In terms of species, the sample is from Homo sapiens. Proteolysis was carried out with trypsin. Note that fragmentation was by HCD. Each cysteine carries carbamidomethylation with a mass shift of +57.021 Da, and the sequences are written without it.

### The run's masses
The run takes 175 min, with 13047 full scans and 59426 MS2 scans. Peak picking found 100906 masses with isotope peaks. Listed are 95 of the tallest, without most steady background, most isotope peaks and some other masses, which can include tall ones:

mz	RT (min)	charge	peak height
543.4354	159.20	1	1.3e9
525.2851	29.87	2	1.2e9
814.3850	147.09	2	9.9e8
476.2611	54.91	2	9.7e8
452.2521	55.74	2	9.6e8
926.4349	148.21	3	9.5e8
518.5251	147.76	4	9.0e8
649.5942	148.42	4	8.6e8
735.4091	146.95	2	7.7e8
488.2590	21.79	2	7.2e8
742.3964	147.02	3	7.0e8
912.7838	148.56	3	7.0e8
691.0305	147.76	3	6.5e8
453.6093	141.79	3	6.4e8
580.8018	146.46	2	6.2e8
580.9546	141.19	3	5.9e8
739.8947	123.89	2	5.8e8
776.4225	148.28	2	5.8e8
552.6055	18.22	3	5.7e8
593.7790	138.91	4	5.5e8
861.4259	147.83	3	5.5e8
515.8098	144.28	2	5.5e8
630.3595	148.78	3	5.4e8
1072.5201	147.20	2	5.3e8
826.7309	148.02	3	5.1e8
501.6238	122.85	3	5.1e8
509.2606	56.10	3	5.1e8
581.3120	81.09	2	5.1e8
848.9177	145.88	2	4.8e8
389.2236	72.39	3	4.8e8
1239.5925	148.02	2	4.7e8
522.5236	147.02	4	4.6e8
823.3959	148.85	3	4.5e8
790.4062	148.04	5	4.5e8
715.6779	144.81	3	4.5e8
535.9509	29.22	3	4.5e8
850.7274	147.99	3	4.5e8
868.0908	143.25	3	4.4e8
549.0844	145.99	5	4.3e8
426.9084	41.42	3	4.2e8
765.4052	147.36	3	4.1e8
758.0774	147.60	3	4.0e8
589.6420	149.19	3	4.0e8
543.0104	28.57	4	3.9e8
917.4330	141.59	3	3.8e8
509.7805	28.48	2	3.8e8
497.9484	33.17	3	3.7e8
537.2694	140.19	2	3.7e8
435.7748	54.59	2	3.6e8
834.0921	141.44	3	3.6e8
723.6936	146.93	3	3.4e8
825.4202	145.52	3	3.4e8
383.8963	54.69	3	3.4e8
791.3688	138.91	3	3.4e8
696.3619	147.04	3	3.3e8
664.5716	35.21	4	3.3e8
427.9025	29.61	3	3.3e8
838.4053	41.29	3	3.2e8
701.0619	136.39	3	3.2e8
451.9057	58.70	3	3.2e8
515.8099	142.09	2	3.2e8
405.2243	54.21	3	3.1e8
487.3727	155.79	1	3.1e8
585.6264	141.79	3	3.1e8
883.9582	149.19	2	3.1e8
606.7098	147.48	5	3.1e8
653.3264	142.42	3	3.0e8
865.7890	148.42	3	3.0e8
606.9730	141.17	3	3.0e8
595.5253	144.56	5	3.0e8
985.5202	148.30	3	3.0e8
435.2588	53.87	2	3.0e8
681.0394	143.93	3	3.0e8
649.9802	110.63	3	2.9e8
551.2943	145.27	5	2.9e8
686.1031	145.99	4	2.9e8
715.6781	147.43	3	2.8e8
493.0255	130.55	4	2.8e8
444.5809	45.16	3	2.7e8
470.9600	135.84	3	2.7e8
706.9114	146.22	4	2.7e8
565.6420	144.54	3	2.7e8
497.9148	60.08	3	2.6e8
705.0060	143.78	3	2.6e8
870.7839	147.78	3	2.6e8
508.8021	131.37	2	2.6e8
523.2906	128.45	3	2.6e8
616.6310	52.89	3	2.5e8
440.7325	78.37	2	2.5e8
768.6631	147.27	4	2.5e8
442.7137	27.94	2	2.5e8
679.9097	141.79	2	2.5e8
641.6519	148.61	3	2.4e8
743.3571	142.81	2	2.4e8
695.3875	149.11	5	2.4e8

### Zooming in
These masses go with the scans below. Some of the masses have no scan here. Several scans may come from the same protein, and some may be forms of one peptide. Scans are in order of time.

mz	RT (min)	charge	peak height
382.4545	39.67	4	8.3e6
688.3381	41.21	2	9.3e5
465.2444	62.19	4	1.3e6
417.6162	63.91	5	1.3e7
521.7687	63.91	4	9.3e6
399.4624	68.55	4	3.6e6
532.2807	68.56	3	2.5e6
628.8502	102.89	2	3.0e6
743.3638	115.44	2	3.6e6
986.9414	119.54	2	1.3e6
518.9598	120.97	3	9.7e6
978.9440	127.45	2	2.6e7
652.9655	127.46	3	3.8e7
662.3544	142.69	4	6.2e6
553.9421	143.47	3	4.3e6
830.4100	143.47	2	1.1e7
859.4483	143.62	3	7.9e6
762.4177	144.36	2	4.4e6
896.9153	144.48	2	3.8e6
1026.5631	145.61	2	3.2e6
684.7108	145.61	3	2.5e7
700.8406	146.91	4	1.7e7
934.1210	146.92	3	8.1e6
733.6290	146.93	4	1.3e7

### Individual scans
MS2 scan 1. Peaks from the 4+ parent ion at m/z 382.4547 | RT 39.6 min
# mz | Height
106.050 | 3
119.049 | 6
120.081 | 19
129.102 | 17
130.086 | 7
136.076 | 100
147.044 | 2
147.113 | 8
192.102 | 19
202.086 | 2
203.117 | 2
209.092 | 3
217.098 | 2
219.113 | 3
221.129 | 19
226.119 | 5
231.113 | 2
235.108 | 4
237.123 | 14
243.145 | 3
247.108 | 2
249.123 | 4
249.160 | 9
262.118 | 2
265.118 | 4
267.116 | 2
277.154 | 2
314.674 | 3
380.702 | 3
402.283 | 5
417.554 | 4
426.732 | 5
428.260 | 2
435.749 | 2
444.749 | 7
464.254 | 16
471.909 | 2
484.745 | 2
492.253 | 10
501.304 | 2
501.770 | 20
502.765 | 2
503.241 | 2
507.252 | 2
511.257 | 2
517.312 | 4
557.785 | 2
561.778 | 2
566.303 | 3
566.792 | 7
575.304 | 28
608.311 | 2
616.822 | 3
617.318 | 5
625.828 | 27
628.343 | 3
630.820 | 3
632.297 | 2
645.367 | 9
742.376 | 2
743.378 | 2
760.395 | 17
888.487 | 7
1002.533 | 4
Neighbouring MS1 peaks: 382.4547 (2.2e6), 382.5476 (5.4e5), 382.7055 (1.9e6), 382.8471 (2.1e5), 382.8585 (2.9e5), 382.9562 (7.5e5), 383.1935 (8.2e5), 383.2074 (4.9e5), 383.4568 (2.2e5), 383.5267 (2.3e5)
Peptide matches: {"IYTFNKDQDRVK": "secure, 99%"}
Source protein: UBX domain-containing protein 6 (UBXN6, Q9BZV1)
Peak identities: 136.076 imm(Y), 575.304 y9++, 625.828 y10++, 501.770 y8++, 120.081 imm(F), 221.129 internal-TF-CO, 129.102 y1-H2O, 760.395 y6, 237.123 internal-YT-CO, 645.367 y5, 249.160 a2, 147.113 y1, 444.749 y7++, 566.792 y9-NH3++, 130.086 y1-NH3, 888.487 y7, 402.283 y3, 617.318 y10-NH3++, 265.118 internal-YT, 517.312 y4, 249.123 internal-TF, 1002.533 y8, 417.554 y10+++, 243.145 internal-NK, 628.343 y5-NH3, 314.674 y5-NH3++, 616.822 y10-H2O++, 566.303 y9-H2O++, 380.702 y6++, 262.118 internal-FN, 471.909 y11+++, 277.154 b2, 247.108 internal-YT-H2O, 231.113 internal-TF-H2O

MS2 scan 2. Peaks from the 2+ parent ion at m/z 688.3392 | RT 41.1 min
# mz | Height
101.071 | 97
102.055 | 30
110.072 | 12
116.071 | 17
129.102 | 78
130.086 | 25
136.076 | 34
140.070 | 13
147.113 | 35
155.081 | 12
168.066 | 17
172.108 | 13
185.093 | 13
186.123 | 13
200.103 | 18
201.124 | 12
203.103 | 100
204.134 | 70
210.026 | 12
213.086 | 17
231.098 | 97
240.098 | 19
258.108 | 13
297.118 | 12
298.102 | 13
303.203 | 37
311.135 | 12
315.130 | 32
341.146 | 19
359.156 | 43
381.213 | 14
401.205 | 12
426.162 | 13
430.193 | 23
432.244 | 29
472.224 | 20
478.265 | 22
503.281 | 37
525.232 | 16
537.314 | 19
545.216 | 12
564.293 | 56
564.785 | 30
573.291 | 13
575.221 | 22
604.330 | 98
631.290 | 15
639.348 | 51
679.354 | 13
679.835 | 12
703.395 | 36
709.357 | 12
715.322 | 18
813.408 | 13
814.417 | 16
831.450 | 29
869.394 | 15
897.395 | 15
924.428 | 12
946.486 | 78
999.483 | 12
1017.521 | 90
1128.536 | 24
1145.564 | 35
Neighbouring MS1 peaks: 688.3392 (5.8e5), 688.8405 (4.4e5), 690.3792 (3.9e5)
Peptide matches: {"TEQADQVTAEVGK": "secure, 99%"}
Source protein: Dihydropteridine reductase (QDPR, P09417)
Peak identities: 203.103 a2, 604.330 y6, 231.098 b2, 101.071 imm(Q), 1017.521 y10, 946.486 y9, 129.102 y1-H2O, 204.134 y2, 564.293 y11-H2O++, 359.156 b3, 503.281 y5, 303.203 y3, 703.395 y7, 147.113 y1, 1145.564 y11, 315.130 internal-QAD, 102.055 imm(E), 564.785 y11-NH3++, 831.450 y8, 432.244 y4, 130.086 y1-NH3, 1128.536 y11-NH3, 430.193 b4, 341.146 b3-H2O, 240.098 internal-EQ-H2O, 200.103 internal-QA, 213.086 b2-H2O, 172.108 internal-QA-CO, 186.123 y2-H2O, 573.291 y11++, 258.108 internal-EQ, 545.216 b5, 401.205 internal-VTAE, 201.124 internal-VT

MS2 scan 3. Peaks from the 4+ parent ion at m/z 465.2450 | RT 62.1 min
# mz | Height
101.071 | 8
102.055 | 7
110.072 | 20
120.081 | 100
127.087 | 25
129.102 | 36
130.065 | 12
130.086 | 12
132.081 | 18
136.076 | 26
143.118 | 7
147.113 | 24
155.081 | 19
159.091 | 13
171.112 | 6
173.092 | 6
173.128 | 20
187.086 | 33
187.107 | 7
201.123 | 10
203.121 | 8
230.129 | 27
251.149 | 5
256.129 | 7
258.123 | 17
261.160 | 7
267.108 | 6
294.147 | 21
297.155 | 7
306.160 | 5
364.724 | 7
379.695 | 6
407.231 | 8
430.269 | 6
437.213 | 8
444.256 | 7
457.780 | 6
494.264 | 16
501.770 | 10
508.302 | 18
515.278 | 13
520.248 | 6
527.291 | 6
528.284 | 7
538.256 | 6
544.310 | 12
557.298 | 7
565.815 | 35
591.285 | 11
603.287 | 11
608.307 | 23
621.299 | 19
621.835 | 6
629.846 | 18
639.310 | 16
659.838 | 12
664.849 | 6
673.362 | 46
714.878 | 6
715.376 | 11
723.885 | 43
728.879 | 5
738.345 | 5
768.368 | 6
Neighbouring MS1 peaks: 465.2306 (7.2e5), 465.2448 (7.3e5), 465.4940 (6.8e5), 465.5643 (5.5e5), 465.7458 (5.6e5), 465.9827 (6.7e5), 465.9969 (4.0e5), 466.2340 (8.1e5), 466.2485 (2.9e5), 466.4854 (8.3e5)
Peptide matches: {"AWGPTSQDTIRN[Deamidated]QVRK": "favoured, 80%", "AWGPTSQDTIRNQ[Deamidated]VRK": "outside chance, 15%"}
These differ only in where the modification sits.
Source protein: UBX domain-containing protein 6 (UBXN6, Q9BZV1)
Peak identities (top candidate): 673.362 y11++, 723.885 y12++, 129.102 y1-H2O, 565.815 y9++, 230.129 a2, 147.113 y1, 508.302 y8++, 629.846 y10++, 258.123 b2, 159.091 imm(W), 515.278 y13+++, 130.086 y1-NH3, 715.376 y12-NH3++, 101.071 imm(Q), 557.298 y9-NH3++, 256.129 internal-GPT, 457.780 y7++, 714.878 y12-H2O++, 664.849 y11-NH3++

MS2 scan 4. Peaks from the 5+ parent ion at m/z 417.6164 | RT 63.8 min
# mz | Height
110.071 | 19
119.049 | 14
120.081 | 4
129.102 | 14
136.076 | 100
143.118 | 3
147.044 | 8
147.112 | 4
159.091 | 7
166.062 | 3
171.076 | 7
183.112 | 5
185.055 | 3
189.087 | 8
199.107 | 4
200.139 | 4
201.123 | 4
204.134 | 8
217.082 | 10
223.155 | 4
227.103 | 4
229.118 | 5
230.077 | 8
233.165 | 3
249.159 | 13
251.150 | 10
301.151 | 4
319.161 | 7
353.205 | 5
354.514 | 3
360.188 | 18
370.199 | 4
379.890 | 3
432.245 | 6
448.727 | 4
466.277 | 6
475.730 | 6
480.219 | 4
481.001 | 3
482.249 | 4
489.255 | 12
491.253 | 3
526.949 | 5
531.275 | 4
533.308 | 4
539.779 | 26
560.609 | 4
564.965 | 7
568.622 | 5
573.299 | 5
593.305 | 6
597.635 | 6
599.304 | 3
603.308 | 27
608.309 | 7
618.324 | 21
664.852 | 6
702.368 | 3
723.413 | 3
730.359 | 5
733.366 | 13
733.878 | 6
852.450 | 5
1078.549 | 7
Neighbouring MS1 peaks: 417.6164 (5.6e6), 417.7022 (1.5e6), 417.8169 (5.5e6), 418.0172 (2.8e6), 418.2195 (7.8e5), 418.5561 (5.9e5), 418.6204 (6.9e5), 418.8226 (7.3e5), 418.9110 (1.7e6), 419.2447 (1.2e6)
Peptide matches: {"YLDNIHLHPEEEKYRK": "secure, 99%"}
Source protein: UBX domain-containing protein 6 (UBXN6, Q9BZV1)
Peak identities: 136.076 imm(Y), 603.308 y14+++, 539.779 y8++, 110.071 imm(H), 360.188 y8+++, 129.102 y1-H2O, 249.159 a2, 489.255 y11+++, 251.150 internal-IH, 230.077 internal-DN, 564.965 y13+++, 608.309 y9++, 1078.549 y8, 466.277 y3, 664.852 y10++, 852.450 y6, 229.118 internal-LD, 526.949 y12+++, 353.205 y5-H2O++, 201.123 internal-LD-CO, 227.103 internal-PE, 147.112 y1, 480.219 internal-DNIH, 482.249 y7-H2O++, 199.107 internal-PE-CO, 223.155 internal-IH-CO, 599.304 y9-H2O++, 491.253 y7++, 723.413 y5

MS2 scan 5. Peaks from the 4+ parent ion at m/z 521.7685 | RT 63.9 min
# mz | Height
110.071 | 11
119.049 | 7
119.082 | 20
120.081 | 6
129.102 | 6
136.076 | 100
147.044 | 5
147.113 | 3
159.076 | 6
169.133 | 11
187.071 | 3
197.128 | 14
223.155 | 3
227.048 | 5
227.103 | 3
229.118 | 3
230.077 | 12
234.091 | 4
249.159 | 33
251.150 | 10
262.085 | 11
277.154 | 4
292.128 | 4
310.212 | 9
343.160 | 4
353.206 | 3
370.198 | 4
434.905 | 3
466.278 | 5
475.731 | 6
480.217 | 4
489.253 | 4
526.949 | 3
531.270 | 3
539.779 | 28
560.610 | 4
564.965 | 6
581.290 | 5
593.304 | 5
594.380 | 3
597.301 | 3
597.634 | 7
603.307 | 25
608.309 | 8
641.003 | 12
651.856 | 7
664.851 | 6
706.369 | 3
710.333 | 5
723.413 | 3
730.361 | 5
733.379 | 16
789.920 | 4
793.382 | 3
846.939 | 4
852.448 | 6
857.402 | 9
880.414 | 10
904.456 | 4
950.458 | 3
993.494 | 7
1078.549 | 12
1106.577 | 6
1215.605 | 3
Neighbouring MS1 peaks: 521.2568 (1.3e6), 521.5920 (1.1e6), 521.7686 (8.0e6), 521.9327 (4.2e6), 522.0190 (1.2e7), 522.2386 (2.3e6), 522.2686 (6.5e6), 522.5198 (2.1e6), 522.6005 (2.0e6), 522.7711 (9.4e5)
Same neutral mass as scan 4, in a different charge state and at about the same time. The peaks in common include that scan's y8, y8++, y9++, y10++, y11+++, y12+++, y13+++ and y14+++.
Peptide matches: {"YLDNIHLHPEEEKYRK": "secure, 99%"}
Source protein: UBX domain-containing protein 6 (UBXN6, Q9BZV1)
Peak identities: 136.076 imm(Y), 249.159 a2, 539.779 y8++, 603.307 y14+++, 733.379 y11++, 641.003 y15+++, 230.077 internal-DN, 1078.549 y8, 110.071 imm(H), 251.150 internal-IH, 608.309 y9++, 564.965 y13+++, 129.102 y1-H2O, 852.448 y6, 664.851 y10++, 466.278 y3, 343.160 internal-LDN, 480.217 internal-DNIH, 904.456 y14++, 489.253 y11+++, 277.154 b2, 789.920 y12++, 846.939 y13++, 223.155 internal-IH-CO, 526.949 y12+++, 723.413 y5, 147.113 y1, 531.270 y8-NH3++, 1215.605 y9, 353.206 y5-H2O++, 229.118 internal-LD, 227.103 internal-PE
Looks chimeric with: TCPVIISSTAHYSK [z=3] - 262.085 b2, 793.382 y7, 880.414 y8, 993.494 y9, 1106.577 y10

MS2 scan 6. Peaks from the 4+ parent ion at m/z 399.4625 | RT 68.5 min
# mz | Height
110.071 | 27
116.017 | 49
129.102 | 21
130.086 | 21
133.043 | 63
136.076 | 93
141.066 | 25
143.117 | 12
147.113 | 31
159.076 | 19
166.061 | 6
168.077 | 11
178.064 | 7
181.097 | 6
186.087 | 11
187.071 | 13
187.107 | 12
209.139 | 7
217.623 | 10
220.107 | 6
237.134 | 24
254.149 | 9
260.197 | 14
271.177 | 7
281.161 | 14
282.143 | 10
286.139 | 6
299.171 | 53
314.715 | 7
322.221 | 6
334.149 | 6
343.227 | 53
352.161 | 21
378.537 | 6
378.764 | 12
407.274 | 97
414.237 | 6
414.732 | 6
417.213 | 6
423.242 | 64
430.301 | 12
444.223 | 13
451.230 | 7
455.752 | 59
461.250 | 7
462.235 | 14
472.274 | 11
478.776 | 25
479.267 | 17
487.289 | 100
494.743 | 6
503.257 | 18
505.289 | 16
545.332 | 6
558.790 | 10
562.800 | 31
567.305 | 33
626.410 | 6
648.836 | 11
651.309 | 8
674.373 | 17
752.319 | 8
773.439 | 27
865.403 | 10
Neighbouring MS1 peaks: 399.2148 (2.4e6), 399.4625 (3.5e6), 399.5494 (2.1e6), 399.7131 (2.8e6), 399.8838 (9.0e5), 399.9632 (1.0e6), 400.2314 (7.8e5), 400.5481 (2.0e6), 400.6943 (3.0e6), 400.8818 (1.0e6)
Peptide matches: {"QGIYCCGLLRARK": "secure, 99%"}
Source protein: PiggyBac transposable element-derived protein 5 (PGBD5, Q8N414)
Peak identities: 487.289 y8++, 407.274 y7++, 136.076 imm(Y), 133.043 imm(C(cam)), 299.171 b3, 567.305 y9++, 147.113 y1, 478.776 y8-NH3++, 130.086 y1-NH3, 129.102 y1-H2O, 462.235 b4, 281.161 b3-H2O, 444.223 b4-H2O, 378.764 y6++, 186.087 b2, 648.836 y10++, 168.077 b2-H2O, 282.143 b3-NH3, 558.790 y9-NH3++, 271.177 a3, 378.537 y9+++, 322.221 y5++, 626.410 y5-NH3

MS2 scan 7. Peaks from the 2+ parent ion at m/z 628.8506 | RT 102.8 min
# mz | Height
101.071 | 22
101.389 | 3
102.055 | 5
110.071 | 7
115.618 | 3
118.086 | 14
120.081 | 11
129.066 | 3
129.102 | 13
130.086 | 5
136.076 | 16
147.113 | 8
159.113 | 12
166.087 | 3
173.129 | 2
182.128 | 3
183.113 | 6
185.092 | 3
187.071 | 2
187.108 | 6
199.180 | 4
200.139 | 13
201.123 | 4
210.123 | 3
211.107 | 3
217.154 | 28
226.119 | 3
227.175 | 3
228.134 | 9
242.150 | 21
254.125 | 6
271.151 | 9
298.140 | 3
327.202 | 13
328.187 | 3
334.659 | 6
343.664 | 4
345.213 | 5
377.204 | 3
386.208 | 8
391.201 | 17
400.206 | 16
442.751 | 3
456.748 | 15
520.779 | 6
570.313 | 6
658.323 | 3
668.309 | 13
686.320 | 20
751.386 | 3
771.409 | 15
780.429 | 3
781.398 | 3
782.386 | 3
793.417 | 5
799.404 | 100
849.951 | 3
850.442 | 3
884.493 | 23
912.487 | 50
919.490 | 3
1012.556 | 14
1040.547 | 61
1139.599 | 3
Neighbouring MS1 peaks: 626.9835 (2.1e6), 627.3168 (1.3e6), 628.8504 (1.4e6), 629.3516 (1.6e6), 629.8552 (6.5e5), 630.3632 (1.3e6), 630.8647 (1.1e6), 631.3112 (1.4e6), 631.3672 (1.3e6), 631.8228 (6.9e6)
Peptide matches: {"NRPSSGSLIQVV": "secure, 99%"}
Source protein: Dihydropteridine reductase (QDPR, P09417)
Peak identities: 799.404 b8, 1040.547 b10, 912.487 b9, 217.154 y2, 884.493 a9, 101.071 imm(Q), 242.150 internal-IQ, 686.320 b7, 391.201 b8-H2O++, 400.206 b8++, 771.409 a8, 456.748 b9++, 118.086 y1, 1012.556 a10, 668.309 b7-H2O, 200.139 internal-QV-CO, 327.202 y3-H2O, 228.134 internal-QV, 271.151 b2, 570.313 b11++, 520.779 b10++, 254.125 b2-NH3, 334.659 b7-H2O++, 183.113 internal-SL-H2O, 345.213 y3, 201.123 internal-SL, 199.180 internal-LI-CO, 343.664 b7++, 227.175 internal-LI, 185.092 internal-PS, 658.323 a7, 328.187 y3-NH3, 781.398 b8-H2O, 173.129 internal-SL-CO

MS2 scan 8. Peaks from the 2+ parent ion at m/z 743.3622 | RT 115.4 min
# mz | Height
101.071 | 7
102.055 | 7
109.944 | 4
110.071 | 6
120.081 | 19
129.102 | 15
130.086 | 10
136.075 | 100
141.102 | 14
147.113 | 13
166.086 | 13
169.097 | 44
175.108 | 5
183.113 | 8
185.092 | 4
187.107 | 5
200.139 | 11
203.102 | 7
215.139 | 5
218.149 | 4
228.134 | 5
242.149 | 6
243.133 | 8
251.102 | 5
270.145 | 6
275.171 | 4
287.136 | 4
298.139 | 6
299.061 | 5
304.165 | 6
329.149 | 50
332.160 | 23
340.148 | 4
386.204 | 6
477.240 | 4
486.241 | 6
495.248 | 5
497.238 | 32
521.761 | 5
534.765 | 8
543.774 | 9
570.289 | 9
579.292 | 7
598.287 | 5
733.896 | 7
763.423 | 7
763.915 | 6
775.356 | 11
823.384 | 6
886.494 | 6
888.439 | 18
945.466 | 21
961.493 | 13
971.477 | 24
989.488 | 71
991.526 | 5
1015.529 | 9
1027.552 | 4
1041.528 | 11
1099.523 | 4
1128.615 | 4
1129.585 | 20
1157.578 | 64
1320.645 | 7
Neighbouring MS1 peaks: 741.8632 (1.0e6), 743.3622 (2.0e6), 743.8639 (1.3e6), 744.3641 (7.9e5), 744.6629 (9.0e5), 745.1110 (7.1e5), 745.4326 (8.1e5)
Peptide matches: {"TTEGRTELTPAYF": "secure, 99%"}
Source protein: Dihydropteridine reductase (QDPR, P09417)
Peak identities: 136.075 imm(Y), 989.488 b9, 1157.578 b11, 329.149 y2, 169.097 internal-PA, 497.238 y4, 971.477 b9-H2O, 332.160 internal-PAY, 1129.585 a11, 120.081 imm(F), 888.439 b8, 141.102 internal-PA-CO, 166.086 y1, 961.493 a9, 775.356 b7, 543.774 b10++, 570.289 b11-H2O++, 243.133 internal-EL, 534.765 b10-H2O++, 579.292 b11++, 102.055 imm(E), 1320.645 b12, 203.102 b2, 486.241 b9-H2O++, 270.145 internal-TPA, 495.248 b9++, 215.139 internal-LT, 598.287 y5, 175.108 a2, 185.092 b2-H2O

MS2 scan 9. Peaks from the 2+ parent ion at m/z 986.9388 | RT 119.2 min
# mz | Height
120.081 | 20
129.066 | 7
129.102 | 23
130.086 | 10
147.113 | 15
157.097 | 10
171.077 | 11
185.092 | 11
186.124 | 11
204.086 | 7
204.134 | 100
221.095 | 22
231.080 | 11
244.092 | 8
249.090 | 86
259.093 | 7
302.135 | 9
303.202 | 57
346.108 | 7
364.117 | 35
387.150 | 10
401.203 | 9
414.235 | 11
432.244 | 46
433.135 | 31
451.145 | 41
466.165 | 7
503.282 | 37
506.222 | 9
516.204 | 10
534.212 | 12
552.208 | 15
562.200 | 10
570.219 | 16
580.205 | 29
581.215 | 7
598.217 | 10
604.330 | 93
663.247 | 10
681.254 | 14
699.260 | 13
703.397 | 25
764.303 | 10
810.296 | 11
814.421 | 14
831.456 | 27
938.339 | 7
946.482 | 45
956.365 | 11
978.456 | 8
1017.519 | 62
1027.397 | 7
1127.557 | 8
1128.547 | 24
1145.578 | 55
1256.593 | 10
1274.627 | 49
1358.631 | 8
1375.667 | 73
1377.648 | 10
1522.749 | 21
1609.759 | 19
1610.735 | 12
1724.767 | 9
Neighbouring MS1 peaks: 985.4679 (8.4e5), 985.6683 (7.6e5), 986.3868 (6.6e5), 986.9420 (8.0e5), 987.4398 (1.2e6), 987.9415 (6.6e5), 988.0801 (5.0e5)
Compared with scan 2, this peptide measures about 597.20 Da heavier. Recurring here: that scan's y4, y5, y6, y7, y8, y9, y10 and y11. Shifted by that mass: scan 2's b3 to 956.365 (b8 here), b4 to 1027.397 (b9 here).
Peptide matches: {"M[Oxidation]TDSFTEQADQVTAEVGK": "secure, 99%"}
Source protein: Dihydropteridine reductase (QDPR, P09417)
Peak identities: 204.134 y2, 604.330 y6, 249.090 b2, 1375.667 y13, 1017.519 y10, 303.202 y3, 1145.578 y11, 1274.627 y12, 432.244 y4, 946.482 y9, 451.145 b4, 503.282 y5, 364.117 b3, 433.135 b4-H2O, 580.205 b5-H2O, 831.456 y8, 703.397 y7, 1128.547 y11-NH3, 129.102 y1-H2O, 221.095 a2, 1522.749 y14, 120.081 imm(F), 1609.759 y15, 570.219 a5, 147.113 y1, 681.254 b6-H2O, 699.260 b6, 810.296 b7-H2O, 185.092 b2-CH4SO, 186.124 y2-H2O, 414.235 y4-H2O, 956.365 b8, 231.080 b2-H2O, 157.097 internal-VG, 387.150 b4-CH4SO, 764.303 b7-CH4SO, 598.217 b5, 130.086 y1-NH3, 506.222 internal-FTEQ, 302.135 internal-TAE, 401.203 internal-VTAE, 244.092 internal-DQ, 1127.557 y11-H2O, 1358.631 y13-NH3, 346.108 b3-H2O, 1027.397 b9

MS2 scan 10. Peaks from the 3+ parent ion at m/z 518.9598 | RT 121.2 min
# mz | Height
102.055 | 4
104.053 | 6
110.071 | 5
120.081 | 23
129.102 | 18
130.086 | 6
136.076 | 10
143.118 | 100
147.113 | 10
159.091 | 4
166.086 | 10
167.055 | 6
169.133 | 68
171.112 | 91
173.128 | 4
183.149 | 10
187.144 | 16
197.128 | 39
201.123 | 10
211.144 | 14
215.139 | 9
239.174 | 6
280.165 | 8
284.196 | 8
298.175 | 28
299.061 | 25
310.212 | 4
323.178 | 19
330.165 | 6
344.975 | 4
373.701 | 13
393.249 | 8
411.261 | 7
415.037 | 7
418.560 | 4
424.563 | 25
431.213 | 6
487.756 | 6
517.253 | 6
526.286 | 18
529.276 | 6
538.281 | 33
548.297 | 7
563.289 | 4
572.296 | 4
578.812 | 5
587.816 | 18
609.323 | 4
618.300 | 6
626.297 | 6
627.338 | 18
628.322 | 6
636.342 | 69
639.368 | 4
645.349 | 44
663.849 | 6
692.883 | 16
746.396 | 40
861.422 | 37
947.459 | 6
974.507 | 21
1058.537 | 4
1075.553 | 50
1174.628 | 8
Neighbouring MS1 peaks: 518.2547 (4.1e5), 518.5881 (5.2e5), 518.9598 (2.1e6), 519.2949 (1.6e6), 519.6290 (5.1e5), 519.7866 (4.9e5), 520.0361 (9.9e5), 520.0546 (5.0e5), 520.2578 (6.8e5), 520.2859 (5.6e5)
Peptide matches: {"AVLPVTLDTPMNRK": "secure, 99%"}
Source protein: Dihydropteridine reductase (QDPR, P09417)
Peak identities: 143.118 a2, 171.112 b2, 636.342 y11++, 169.133 internal-PV-CO, 1075.553 y9, 645.349 y5, 746.396 y6, 197.128 internal-PV, 861.422 y7, 538.281 y9++, 298.175 internal-PVT, 424.563 y11+++, 974.507 y8, 323.178 y5++, 627.338 y11-H2O++, 526.286 internal-PVTLD, 129.102 y1-H2O, 587.816 y10++, 187.144 internal-TL-CO, 692.883 y12++, 211.144 internal-LP, 373.701 y6++, 147.113 y1, 183.149 internal-LP-CO, 201.123 internal-VT, 215.139 internal-TL, 284.196 b3, 1174.628 y10, 280.165 internal-PVT-H2O, 411.261 internal-LPVT, 548.297 y4, 628.322 y5-NH3, 431.213 y7++, 330.165 internal-TLD, 130.086 y1-NH3, 104.053 imm(M), 487.756 y8++, 529.276 y9-H2O++, 578.812 y10-H2O++, 310.212 internal-VLP, 1058.537 y9-NH3, 173.128 internal-VT-CO

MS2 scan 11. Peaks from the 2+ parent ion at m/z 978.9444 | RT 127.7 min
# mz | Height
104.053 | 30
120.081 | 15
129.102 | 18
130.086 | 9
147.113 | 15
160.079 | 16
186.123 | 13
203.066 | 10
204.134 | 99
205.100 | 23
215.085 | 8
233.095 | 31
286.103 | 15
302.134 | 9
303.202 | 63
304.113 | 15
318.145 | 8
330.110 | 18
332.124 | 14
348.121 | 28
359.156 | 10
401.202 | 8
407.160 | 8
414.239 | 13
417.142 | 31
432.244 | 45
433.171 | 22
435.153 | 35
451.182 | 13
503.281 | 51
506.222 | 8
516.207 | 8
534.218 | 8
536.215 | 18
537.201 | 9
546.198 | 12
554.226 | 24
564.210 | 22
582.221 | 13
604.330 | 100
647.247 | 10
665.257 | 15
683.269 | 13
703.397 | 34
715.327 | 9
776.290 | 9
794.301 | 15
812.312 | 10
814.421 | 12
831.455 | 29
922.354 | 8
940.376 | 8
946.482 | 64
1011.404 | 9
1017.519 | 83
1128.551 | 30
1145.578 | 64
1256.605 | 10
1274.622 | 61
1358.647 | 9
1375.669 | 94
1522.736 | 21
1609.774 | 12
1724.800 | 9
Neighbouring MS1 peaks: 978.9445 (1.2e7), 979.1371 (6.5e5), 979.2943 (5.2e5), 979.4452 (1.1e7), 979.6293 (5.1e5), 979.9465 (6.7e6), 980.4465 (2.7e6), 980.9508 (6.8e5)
Relative to scan 9, the neutral mass is about 15.99 Da lighter. Shared peaks include scan 9's y8, y9, y10, y11, y12, y13, y14 and y15. Shifted by that mass: that scan's b2 to 233.095, b3 to 348.121, b4 to 435.153, b5 to 582.221, b6 to 683.269.
Peptide matches: {"MTDSFTEQADQVTAEVGK": "secure, 99%"}
Source protein: Dihydropteridine reductase (QDPR, P09417)
Peak identities: 604.330 y6, 204.134 y2, 1375.669 y13, 1017.519 y10, 946.482 y9, 1145.578 y11, 303.202 y3, 1274.622 y12, 503.281 y5, 432.244 y4, 435.153 b4, 703.397 y7, 417.142 b4-H2O, 233.095 b2, 104.053 imm(M), 1128.551 y11-NH3, 831.455 y8, 348.121 b3, 554.226 a5, 205.100 a2, 564.210 b5-H2O, 1522.736 y14, 129.102 y1-H2O, 330.110 b3-H2O, 286.103 internal-TDS-H2O, 665.257 b6-H2O, 120.081 imm(F), 304.113 internal-TDS, 147.113 y1, 794.301 b7-H2O, 582.221 b5, 186.123 y2-H2O, 683.269 b6, 414.239 y4-H2O, 451.182 internal-TDSF, 1609.774 y15, 203.066 internal-DS, 812.312 b7, 359.156 internal-TEQ, 1256.605 y12-H2O, 1358.647 y13-NH3, 130.086 y1-NH3, 302.134 internal-TAE, 1724.800 y16, 1011.404 b9, 940.376 b8, 506.222 internal-FTEQ, 215.085 b2-H2O, 407.160 a4, 922.354 b8-H2O, 401.202 internal-VTAE

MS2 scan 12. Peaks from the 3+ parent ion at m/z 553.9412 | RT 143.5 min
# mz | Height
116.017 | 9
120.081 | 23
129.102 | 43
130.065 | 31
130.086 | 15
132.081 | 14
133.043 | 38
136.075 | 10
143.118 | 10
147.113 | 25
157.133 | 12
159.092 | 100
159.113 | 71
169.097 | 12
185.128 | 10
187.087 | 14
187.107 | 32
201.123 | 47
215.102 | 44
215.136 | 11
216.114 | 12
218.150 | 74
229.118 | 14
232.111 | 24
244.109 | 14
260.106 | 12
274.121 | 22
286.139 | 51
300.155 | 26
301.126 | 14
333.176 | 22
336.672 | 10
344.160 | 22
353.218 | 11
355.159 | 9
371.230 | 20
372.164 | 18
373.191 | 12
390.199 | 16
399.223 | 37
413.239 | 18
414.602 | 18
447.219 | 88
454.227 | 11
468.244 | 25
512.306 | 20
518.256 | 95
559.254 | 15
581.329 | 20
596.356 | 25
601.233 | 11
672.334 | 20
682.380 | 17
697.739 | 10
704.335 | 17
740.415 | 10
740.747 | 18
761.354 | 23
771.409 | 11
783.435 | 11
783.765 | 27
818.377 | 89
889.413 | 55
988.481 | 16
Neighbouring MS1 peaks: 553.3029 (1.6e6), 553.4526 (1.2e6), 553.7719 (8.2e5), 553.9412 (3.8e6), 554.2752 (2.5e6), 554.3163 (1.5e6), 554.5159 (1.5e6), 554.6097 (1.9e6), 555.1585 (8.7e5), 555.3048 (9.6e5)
Peptide matches: {"VDAILCVAGGWAGGN[Deamidated]AK": "secure, 99%"}
Source protein: Dihydropteridine reductase (QDPR, P09417)
Peak identities: 159.092 imm(W), 518.256 y6, 818.377 y9, 447.219 y5, 218.150 y2, 889.413 y10, 286.139 b3, 201.123 y2-NH3, 215.102 b2, 129.102 y1-H2O, 133.043 imm(C(cam)), 399.223 b4, 187.107 a2, 300.155 internal-DAI, 147.113 y1, 232.111 internal-CV-CO, 761.354 y8, 344.160 y7-NH3++, 274.121 internal-LC, 333.176 y3, 512.306 b5, 672.334 b6, 371.230 a4, 413.239 internal-DAIL, 372.164 internal-AGGW, 704.335 y7, 390.199 y4, 988.481 y11, 130.086 y1-NH3, 187.087 y4-NH3++, 244.109 internal-GW, 301.126 internal-GGW, 373.191 internal-LCV, 260.106 internal-CV, 157.133 internal-AI-CO, 216.114 internal-GW-CO, 771.409 b7, 185.128 internal-AI

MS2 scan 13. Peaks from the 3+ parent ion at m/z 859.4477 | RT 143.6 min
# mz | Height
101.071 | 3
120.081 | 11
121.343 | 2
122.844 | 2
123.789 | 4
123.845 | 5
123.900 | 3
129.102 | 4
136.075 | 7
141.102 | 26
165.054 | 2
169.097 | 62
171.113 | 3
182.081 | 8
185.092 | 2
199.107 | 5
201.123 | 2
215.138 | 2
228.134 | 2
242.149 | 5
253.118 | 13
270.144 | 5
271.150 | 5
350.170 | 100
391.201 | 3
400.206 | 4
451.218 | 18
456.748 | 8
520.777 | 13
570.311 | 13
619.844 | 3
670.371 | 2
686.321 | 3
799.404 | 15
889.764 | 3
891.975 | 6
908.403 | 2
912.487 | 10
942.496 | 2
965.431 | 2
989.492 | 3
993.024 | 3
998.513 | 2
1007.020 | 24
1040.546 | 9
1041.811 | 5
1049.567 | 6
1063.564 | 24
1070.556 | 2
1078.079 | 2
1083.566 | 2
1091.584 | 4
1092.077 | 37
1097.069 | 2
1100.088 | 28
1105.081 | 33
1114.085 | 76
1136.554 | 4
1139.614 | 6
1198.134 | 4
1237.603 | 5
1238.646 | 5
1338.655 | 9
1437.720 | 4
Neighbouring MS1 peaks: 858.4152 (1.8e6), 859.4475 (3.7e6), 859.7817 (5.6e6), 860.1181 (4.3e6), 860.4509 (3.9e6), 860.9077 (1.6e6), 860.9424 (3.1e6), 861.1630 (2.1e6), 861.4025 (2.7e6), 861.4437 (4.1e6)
Against scan 7, this peptide measures about 1319.63 Da heavier. Shared peaks include that scan's b7, b8, b8++, b9, b9++, b10, b10++ and b11++. Shifted by that mass: that scan's y1 to 1437.720 (y13 here).
Peptide matches: {"NRPSSGSLIQVVTTEGRTELTPAY": "secure, 99%"}
Source protein: Dihydropteridine reductase (QDPR, P09417)
Peak identities: 350.170 y3, 1114.085 b21++, 169.097 internal-PA, 141.102 internal-PA-CO, 1007.020 b19++, 1063.564 b20++, 451.218 y4, 799.404 b8, 520.777 b10++, 253.118 y2, 570.311 b11++, 912.487 b9, 1338.655 y12, 1040.546 b10, 456.748 b9++, 182.081 y1, 136.075 imm(Y), 1139.614 b11, 891.975 b17++, 271.150 b2, 199.107 internal-TP, 270.144 internal-TPA, 242.149 internal-IQ, 1237.603 y11, 1136.554 y10, 400.206 b8++, 1437.720 y13, 1198.134 b23++, 101.071 imm(Q), 391.201 b8-H2O++, 686.321 b7, 171.113 internal-TP-CO, 619.844 b12++, 228.134 internal-QV, 942.496 b18++, 201.123 internal-SL, 670.371 b13++, 998.513 b19-NH3++, 215.138 internal-LT, 185.092 internal-PS

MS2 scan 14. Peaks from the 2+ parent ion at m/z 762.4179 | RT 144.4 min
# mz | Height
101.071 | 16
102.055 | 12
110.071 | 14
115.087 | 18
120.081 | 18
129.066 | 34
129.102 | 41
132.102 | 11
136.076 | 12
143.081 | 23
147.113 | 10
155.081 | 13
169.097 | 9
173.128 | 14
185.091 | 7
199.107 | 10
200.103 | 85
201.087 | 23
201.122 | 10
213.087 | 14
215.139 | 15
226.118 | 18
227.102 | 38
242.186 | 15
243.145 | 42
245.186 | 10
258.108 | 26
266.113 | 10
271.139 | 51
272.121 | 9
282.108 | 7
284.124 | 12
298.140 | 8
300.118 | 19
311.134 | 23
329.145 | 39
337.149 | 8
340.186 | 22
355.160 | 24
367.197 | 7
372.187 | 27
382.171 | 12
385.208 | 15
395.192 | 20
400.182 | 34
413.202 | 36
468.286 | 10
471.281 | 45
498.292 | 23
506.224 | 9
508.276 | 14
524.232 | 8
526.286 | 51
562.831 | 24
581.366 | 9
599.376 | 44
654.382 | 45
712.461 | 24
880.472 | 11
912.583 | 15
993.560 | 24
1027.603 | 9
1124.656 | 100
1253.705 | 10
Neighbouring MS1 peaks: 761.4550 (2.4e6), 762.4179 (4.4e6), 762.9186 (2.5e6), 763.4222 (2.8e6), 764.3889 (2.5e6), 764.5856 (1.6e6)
Peptide matches: {"AAGAEPDSILKPELL": "secure, 99%"}
Source protein: UBX domain-containing protein 6 (UBXN6, Q9BZV1)
Peak identities: 1124.656 y10, 200.103 b3, 526.286 internal-PDSIL, 271.139 b4, 654.382 internal-PDSILK, 471.281 y4, 599.376 y5, 243.145 a4, 329.145 internal-AGAE, 413.202 internal-PDSI, 400.182 b5, 372.187 a5, 258.108 internal-GAE, 712.461 y6, 355.160 internal-GAEP, 562.831 y10++, 143.081 b2, 340.186 internal-PEL, 300.118 internal-PDS, 115.087 a2, 912.583 y8, 102.055 imm(E), 382.171 b5-H2O, 132.102 y1, 245.186 y2, 1253.705 y11, 581.366 y5-H2O, 1027.603 y9, 298.140 internal-AEP, 282.108 internal-PDS-H2O

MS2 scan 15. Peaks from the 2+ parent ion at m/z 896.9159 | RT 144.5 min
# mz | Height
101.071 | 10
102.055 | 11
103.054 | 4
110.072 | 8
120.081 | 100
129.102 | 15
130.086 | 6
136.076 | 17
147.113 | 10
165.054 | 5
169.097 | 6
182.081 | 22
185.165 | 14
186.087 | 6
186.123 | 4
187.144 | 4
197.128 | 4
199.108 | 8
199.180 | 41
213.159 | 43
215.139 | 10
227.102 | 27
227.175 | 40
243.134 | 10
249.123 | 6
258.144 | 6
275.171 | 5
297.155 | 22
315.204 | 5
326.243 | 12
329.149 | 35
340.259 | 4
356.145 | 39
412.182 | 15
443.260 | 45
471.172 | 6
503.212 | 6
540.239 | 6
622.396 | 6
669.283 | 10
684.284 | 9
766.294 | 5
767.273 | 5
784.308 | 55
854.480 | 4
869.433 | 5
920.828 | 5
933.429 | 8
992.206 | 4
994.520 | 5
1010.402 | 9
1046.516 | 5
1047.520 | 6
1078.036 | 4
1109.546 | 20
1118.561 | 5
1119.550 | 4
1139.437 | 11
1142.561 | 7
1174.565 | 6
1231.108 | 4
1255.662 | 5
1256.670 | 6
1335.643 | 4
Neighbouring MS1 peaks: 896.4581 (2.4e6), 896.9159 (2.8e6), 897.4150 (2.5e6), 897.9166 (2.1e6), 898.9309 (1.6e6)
Peptide matches: {"VLLPAQDQEDPEEFY": "secure, 99%"}
Source protein: UBX domain-containing protein 6 (UBXN6, Q9BZV1)
Peak identities: 120.081 imm(F), 213.159 b2, 356.145 internal-PEE, 329.149 y2, 297.155 internal-PAQ, 182.081 y1, 1109.546 b10, 136.076 imm(Y), 412.182 internal-PAQD, 185.165 a2, 326.243 b3, 102.055 imm(E), 669.283 internal-PAQDQE, 101.071 imm(Q), 684.284 y5, 540.239 internal-PAQDQ, 471.172 internal-EDPE, 503.212 internal-PEEF, 622.396 b6, 994.520 b9, 1335.643 b12

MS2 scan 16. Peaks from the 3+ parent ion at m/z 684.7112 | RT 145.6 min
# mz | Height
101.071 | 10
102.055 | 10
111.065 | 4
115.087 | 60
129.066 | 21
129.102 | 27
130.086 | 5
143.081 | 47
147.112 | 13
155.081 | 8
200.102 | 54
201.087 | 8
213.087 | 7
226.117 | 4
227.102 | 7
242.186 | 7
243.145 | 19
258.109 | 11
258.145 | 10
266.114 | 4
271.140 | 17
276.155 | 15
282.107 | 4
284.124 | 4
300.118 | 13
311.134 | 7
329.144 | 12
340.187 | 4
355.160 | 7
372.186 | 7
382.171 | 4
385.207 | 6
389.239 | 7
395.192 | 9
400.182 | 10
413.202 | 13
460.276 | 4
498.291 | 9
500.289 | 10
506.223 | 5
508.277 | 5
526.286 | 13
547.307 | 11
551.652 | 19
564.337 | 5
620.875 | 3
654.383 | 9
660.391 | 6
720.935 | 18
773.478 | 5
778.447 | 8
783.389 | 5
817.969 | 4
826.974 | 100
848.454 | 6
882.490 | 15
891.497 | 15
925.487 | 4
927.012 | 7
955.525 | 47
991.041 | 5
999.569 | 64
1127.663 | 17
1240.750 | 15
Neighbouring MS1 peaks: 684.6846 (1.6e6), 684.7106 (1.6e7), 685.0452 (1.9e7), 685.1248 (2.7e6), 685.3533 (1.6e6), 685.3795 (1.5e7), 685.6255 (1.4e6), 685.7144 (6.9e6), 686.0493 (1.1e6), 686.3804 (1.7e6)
Relative to scan 14, the neutral mass is about 528.29 Da heavier. Shared peaks include scan 14's b2, b3, b4 and b5. Shifted by that mass: scan 14's y1 to 660.391 (y6 here), y2 to 773.478 (y7 here), y4 to 999.569 (y9 here), y5 to 1127.663 (y10 here), y6 to 1240.750 (y11 here).
Peptide matches: {"AAGAEPDSILKPELLSAIEK": "secure, 99%"}
Source protein: UBX domain-containing protein 6 (UBXN6, Q9BZV1)
Peak identities: 826.974 y15++, 999.569 y9, 115.087 a2, 200.102 b3, 143.081 b2, 955.525 y18++, 129.102 y1-H2O, 129.066 internal-AG, 243.145 a4, 720.935 y13++, 271.140 b4, 1127.663 y10, 1240.750 y11, 891.497 y16++, 882.490 y16-H2O++, 276.155 y2, 300.118 internal-PDS, 526.286 internal-PDSIL, 413.202 internal-PDSI, 147.112 y1, 329.144 internal-AGAE, 258.109 internal-GAE, 547.307 y5, 500.289 y9++, 101.071 internal-AG-CO, 258.145 y2-H2O, 400.182 b5, 102.055 imm(E), 654.383 internal-PDSILK, 201.087 internal-AE, 778.447 y14++, 213.087 internal-PD, 389.239 y3, 372.186 a5, 355.160 internal-GAEP, 227.102 internal-EP, 242.186 internal-LK, 927.012 y17++, 660.391 y6, 991.041 y19++, 564.337 y10++, 773.478 y7, 130.086 y1-NH3, 460.276 y4, 282.107 internal-PDS-H2O, 340.187 internal-PEL, 817.969 y15-H2O++, 382.171 b5-H2O, 620.875 y11++

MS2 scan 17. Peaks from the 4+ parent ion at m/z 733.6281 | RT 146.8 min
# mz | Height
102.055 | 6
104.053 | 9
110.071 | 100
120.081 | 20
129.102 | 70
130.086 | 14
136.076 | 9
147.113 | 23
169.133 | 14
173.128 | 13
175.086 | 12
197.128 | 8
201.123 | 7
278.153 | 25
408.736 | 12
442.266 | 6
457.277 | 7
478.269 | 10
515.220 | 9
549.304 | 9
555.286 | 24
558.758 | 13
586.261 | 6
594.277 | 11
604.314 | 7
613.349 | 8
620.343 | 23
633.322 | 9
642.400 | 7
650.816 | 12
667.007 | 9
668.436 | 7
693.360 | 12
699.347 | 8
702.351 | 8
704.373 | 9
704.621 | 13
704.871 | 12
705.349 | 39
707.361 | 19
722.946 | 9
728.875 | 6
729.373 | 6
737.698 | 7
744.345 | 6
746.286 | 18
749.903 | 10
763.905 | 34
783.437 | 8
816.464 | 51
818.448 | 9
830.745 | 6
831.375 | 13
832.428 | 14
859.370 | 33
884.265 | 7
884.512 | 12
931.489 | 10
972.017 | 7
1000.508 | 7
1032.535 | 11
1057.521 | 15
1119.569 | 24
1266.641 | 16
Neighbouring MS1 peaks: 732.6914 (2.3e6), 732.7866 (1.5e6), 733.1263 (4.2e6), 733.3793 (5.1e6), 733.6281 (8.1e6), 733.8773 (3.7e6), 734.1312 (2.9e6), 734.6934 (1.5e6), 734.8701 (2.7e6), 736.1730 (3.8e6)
Peptide matches: {"DQRDACIKEAILLHFSTDPVAASIMK isolated at M+2": "secure, 99%"}
Source protein: UBX domain-containing protein 6 (UBXN6, Q9BZV1)
Peak identities: 110.071 imm(H), 129.102 y1-H2O, 816.464 y8, 705.349 b18+++, 763.905 b13++, 859.370 b7, 278.153 y2, 555.286 b14+++, 1119.569 y11, 620.343 y6, 147.113 y1, 120.081 imm(F), 707.361 b12++, 746.286 b6, 1266.641 y12, 1057.521 b18++, 832.428 b14++, 130.086 y1-NH3, 169.133 internal-PV-CO, 831.375 a7, 704.621 y25++++ iso1, 558.758 b9++, 173.128 internal-SI-CO, 650.816 b11++, 704.871 y25++++ iso2, 408.736 y8++, 1032.535 y10, 594.277 b10++, 931.489 y9, 478.269 y4, 704.373 y25++++, 515.220 b4, 104.053 imm(M), 667.007 b17+++, 549.304 y5, 633.322 b16+++, 702.351 y13++, 197.128 internal-PV, 737.698 b19+++, 604.314 b15+++, 972.017 y18++, 201.123 internal-SI, 586.261 b5, 102.055 imm(E), 442.266 internal-IKEA, 728.875 parent-NH3++++

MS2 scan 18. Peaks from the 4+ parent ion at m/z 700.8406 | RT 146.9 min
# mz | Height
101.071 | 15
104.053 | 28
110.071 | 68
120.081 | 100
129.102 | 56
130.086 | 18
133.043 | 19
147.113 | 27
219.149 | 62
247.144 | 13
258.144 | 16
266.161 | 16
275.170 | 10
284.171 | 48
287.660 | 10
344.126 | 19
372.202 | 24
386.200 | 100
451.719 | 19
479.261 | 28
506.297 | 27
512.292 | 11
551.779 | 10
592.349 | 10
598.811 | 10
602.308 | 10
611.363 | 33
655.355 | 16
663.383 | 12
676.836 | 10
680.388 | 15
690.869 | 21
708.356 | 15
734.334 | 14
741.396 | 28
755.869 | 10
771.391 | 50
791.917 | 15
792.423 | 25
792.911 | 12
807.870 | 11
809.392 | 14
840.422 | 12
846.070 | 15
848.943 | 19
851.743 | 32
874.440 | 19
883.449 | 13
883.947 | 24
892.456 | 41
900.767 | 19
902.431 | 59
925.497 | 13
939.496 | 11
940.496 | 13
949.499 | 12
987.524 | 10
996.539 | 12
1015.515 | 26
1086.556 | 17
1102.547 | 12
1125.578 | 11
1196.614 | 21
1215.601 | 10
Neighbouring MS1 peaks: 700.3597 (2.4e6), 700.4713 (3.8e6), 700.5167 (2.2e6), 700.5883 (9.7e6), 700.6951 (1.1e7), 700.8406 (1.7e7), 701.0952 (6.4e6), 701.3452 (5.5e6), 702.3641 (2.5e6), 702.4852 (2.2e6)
Peptide matches: {"VFQERIN[Deamidated]CLEGTHEFFEAIGFQK": "uncertain, 50%", "VFQERINCLEGTHEFFEAIGFQK isolated at M+1": "outside chance, 30%", "VFQ[Deamidated]ERINCLEGTHEFFEAIGFQK": "outside chance, 10%"}
The 1 Da shift has two readings: isotope or deamidation.
Source protein: UBX domain-containing protein 6 (UBXN6, Q9BZV1)
Peak identities (top candidate): 120.081 imm(F), 110.071 imm(H), 219.149 a2, 129.102 y1-H2O, 479.261 y4, 147.113 y1, 792.423 y7, 133.043 imm(C(cam)), 130.086 y1-NH3, 1086.556 y9, 258.144 y2-NH3, 101.071 imm(Q), 809.392 y20+++, 247.144 b2, 940.496 y8 iso1, 663.383 y6, 939.496 y8, 1215.601 y10, 676.836 y11++, 275.170 y2, 755.869 y13++, 592.349 y5

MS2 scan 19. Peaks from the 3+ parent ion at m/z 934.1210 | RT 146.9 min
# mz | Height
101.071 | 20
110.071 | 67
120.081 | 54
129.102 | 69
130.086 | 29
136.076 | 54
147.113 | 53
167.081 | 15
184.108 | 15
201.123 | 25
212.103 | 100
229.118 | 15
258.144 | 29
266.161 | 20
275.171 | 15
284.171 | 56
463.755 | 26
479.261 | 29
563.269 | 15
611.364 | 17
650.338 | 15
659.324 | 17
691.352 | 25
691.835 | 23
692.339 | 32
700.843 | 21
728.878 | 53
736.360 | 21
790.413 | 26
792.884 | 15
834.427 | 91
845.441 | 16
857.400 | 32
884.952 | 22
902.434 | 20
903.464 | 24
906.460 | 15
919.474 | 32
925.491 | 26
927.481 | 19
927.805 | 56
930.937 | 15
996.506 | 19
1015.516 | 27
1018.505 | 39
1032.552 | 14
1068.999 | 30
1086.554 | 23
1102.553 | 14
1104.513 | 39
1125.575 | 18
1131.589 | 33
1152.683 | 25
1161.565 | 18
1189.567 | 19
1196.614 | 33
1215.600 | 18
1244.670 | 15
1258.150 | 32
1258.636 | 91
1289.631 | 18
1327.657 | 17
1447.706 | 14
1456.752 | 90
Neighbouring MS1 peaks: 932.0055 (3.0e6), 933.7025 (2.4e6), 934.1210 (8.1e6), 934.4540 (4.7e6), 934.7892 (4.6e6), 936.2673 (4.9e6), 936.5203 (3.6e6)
Peptide matches: {"VFQERINCLEGTHEFFEAIGFQK isolated at M+1": "secure, 99%"}
Source protein: UBX domain-containing protein 6 (UBXN6, Q9BZV1)
Peak identities: 129.102 y1-H2O, 110.071 imm(H), 120.081 imm(F), 147.113 y1, 1104.513 b18++, 857.400 b14++, 1068.999 b17++, 479.261 y4, 258.144 y2-NH3, 130.086 y1-NH3, 1086.554 y9, 101.071 imm(Q), 1189.567 b20++, 1289.631 b10, 1215.600 y10, 275.171 y2, 930.937 b15++, 792.884 b13++, 1447.706 b12

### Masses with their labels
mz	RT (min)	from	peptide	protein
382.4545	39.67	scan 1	IYTFNKDQDRVK	UBXN6
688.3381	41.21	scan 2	TEQADQVTAEVGK	QDPR
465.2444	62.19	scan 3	AWGPTSQDTIRN[Deamidated]QVRK (site uncertain)	UBXN6
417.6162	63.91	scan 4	YLDNIHLHPEEEKYRK	UBXN6
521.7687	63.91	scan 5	YLDNIHLHPEEEKYRK	UBXN6
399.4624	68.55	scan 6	QGIYCCGLLRARK	PGBD5
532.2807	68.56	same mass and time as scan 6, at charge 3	QGIYCCGLLRARK	PGBD5
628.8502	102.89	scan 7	NRPSSGSLIQVV	QDPR
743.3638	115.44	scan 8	TTEGRTELTPAYF	QDPR
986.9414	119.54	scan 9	M[Oxidation]TDSFTEQADQVTAEVGK	QDPR
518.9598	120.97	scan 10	AVLPVTLDTPMNRK	QDPR
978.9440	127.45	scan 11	MTDSFTEQADQVTAEVGK	QDPR
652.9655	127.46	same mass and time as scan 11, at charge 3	MTDSFTEQADQVTAEVGK	QDPR
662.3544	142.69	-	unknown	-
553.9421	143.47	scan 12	VDAILCVAGGWAGGN[Deamidated]AK	QDPR
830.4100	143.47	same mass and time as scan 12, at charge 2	VDAILCVAGGWAGGN[Deamidated]AK	QDPR
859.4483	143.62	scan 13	NRPSSGSLIQVVTTEGRTELTPAY	QDPR
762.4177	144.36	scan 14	AAGAEPDSILKPELL	UBXN6
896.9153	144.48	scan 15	VLLPAQDQEDPEEFY	UBXN6
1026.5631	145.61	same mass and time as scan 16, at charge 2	AAGAEPDSILKPELLSAIEK	UBXN6
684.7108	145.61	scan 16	AAGAEPDSILKPELLSAIEK	UBXN6
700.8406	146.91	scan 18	VFQERIN[Deamidated]CLEGTHEFFEAIGFQK (uncertain)	UBXN6
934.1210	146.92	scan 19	VFQERINCLEGTHEFFEAIGFQK isolated at M+1	UBXN6
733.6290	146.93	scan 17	DQRDACIKEAILLHFSTDPVAASIMK isolated at M+2	UBXN6

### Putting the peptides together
- Scans 1, 3, 4, 5, 14, 15, 16, 17, 18 and 19: 8 peptides of UBX domain-containing protein 6 (UBXN6, Q9BZV1). These scans cover residues 70-85, 135-172, 181-196, 203-240 and 420-439 of its 441 residues.
- Scans 2, 7, 8, 9, 10, 11, 12 and 13: 7 peptides of Dihydropteridine reductase (QDPR, P09417). These scans cover residues 56-73, 80-96, 179-192 and 220-244 of its 244 residues.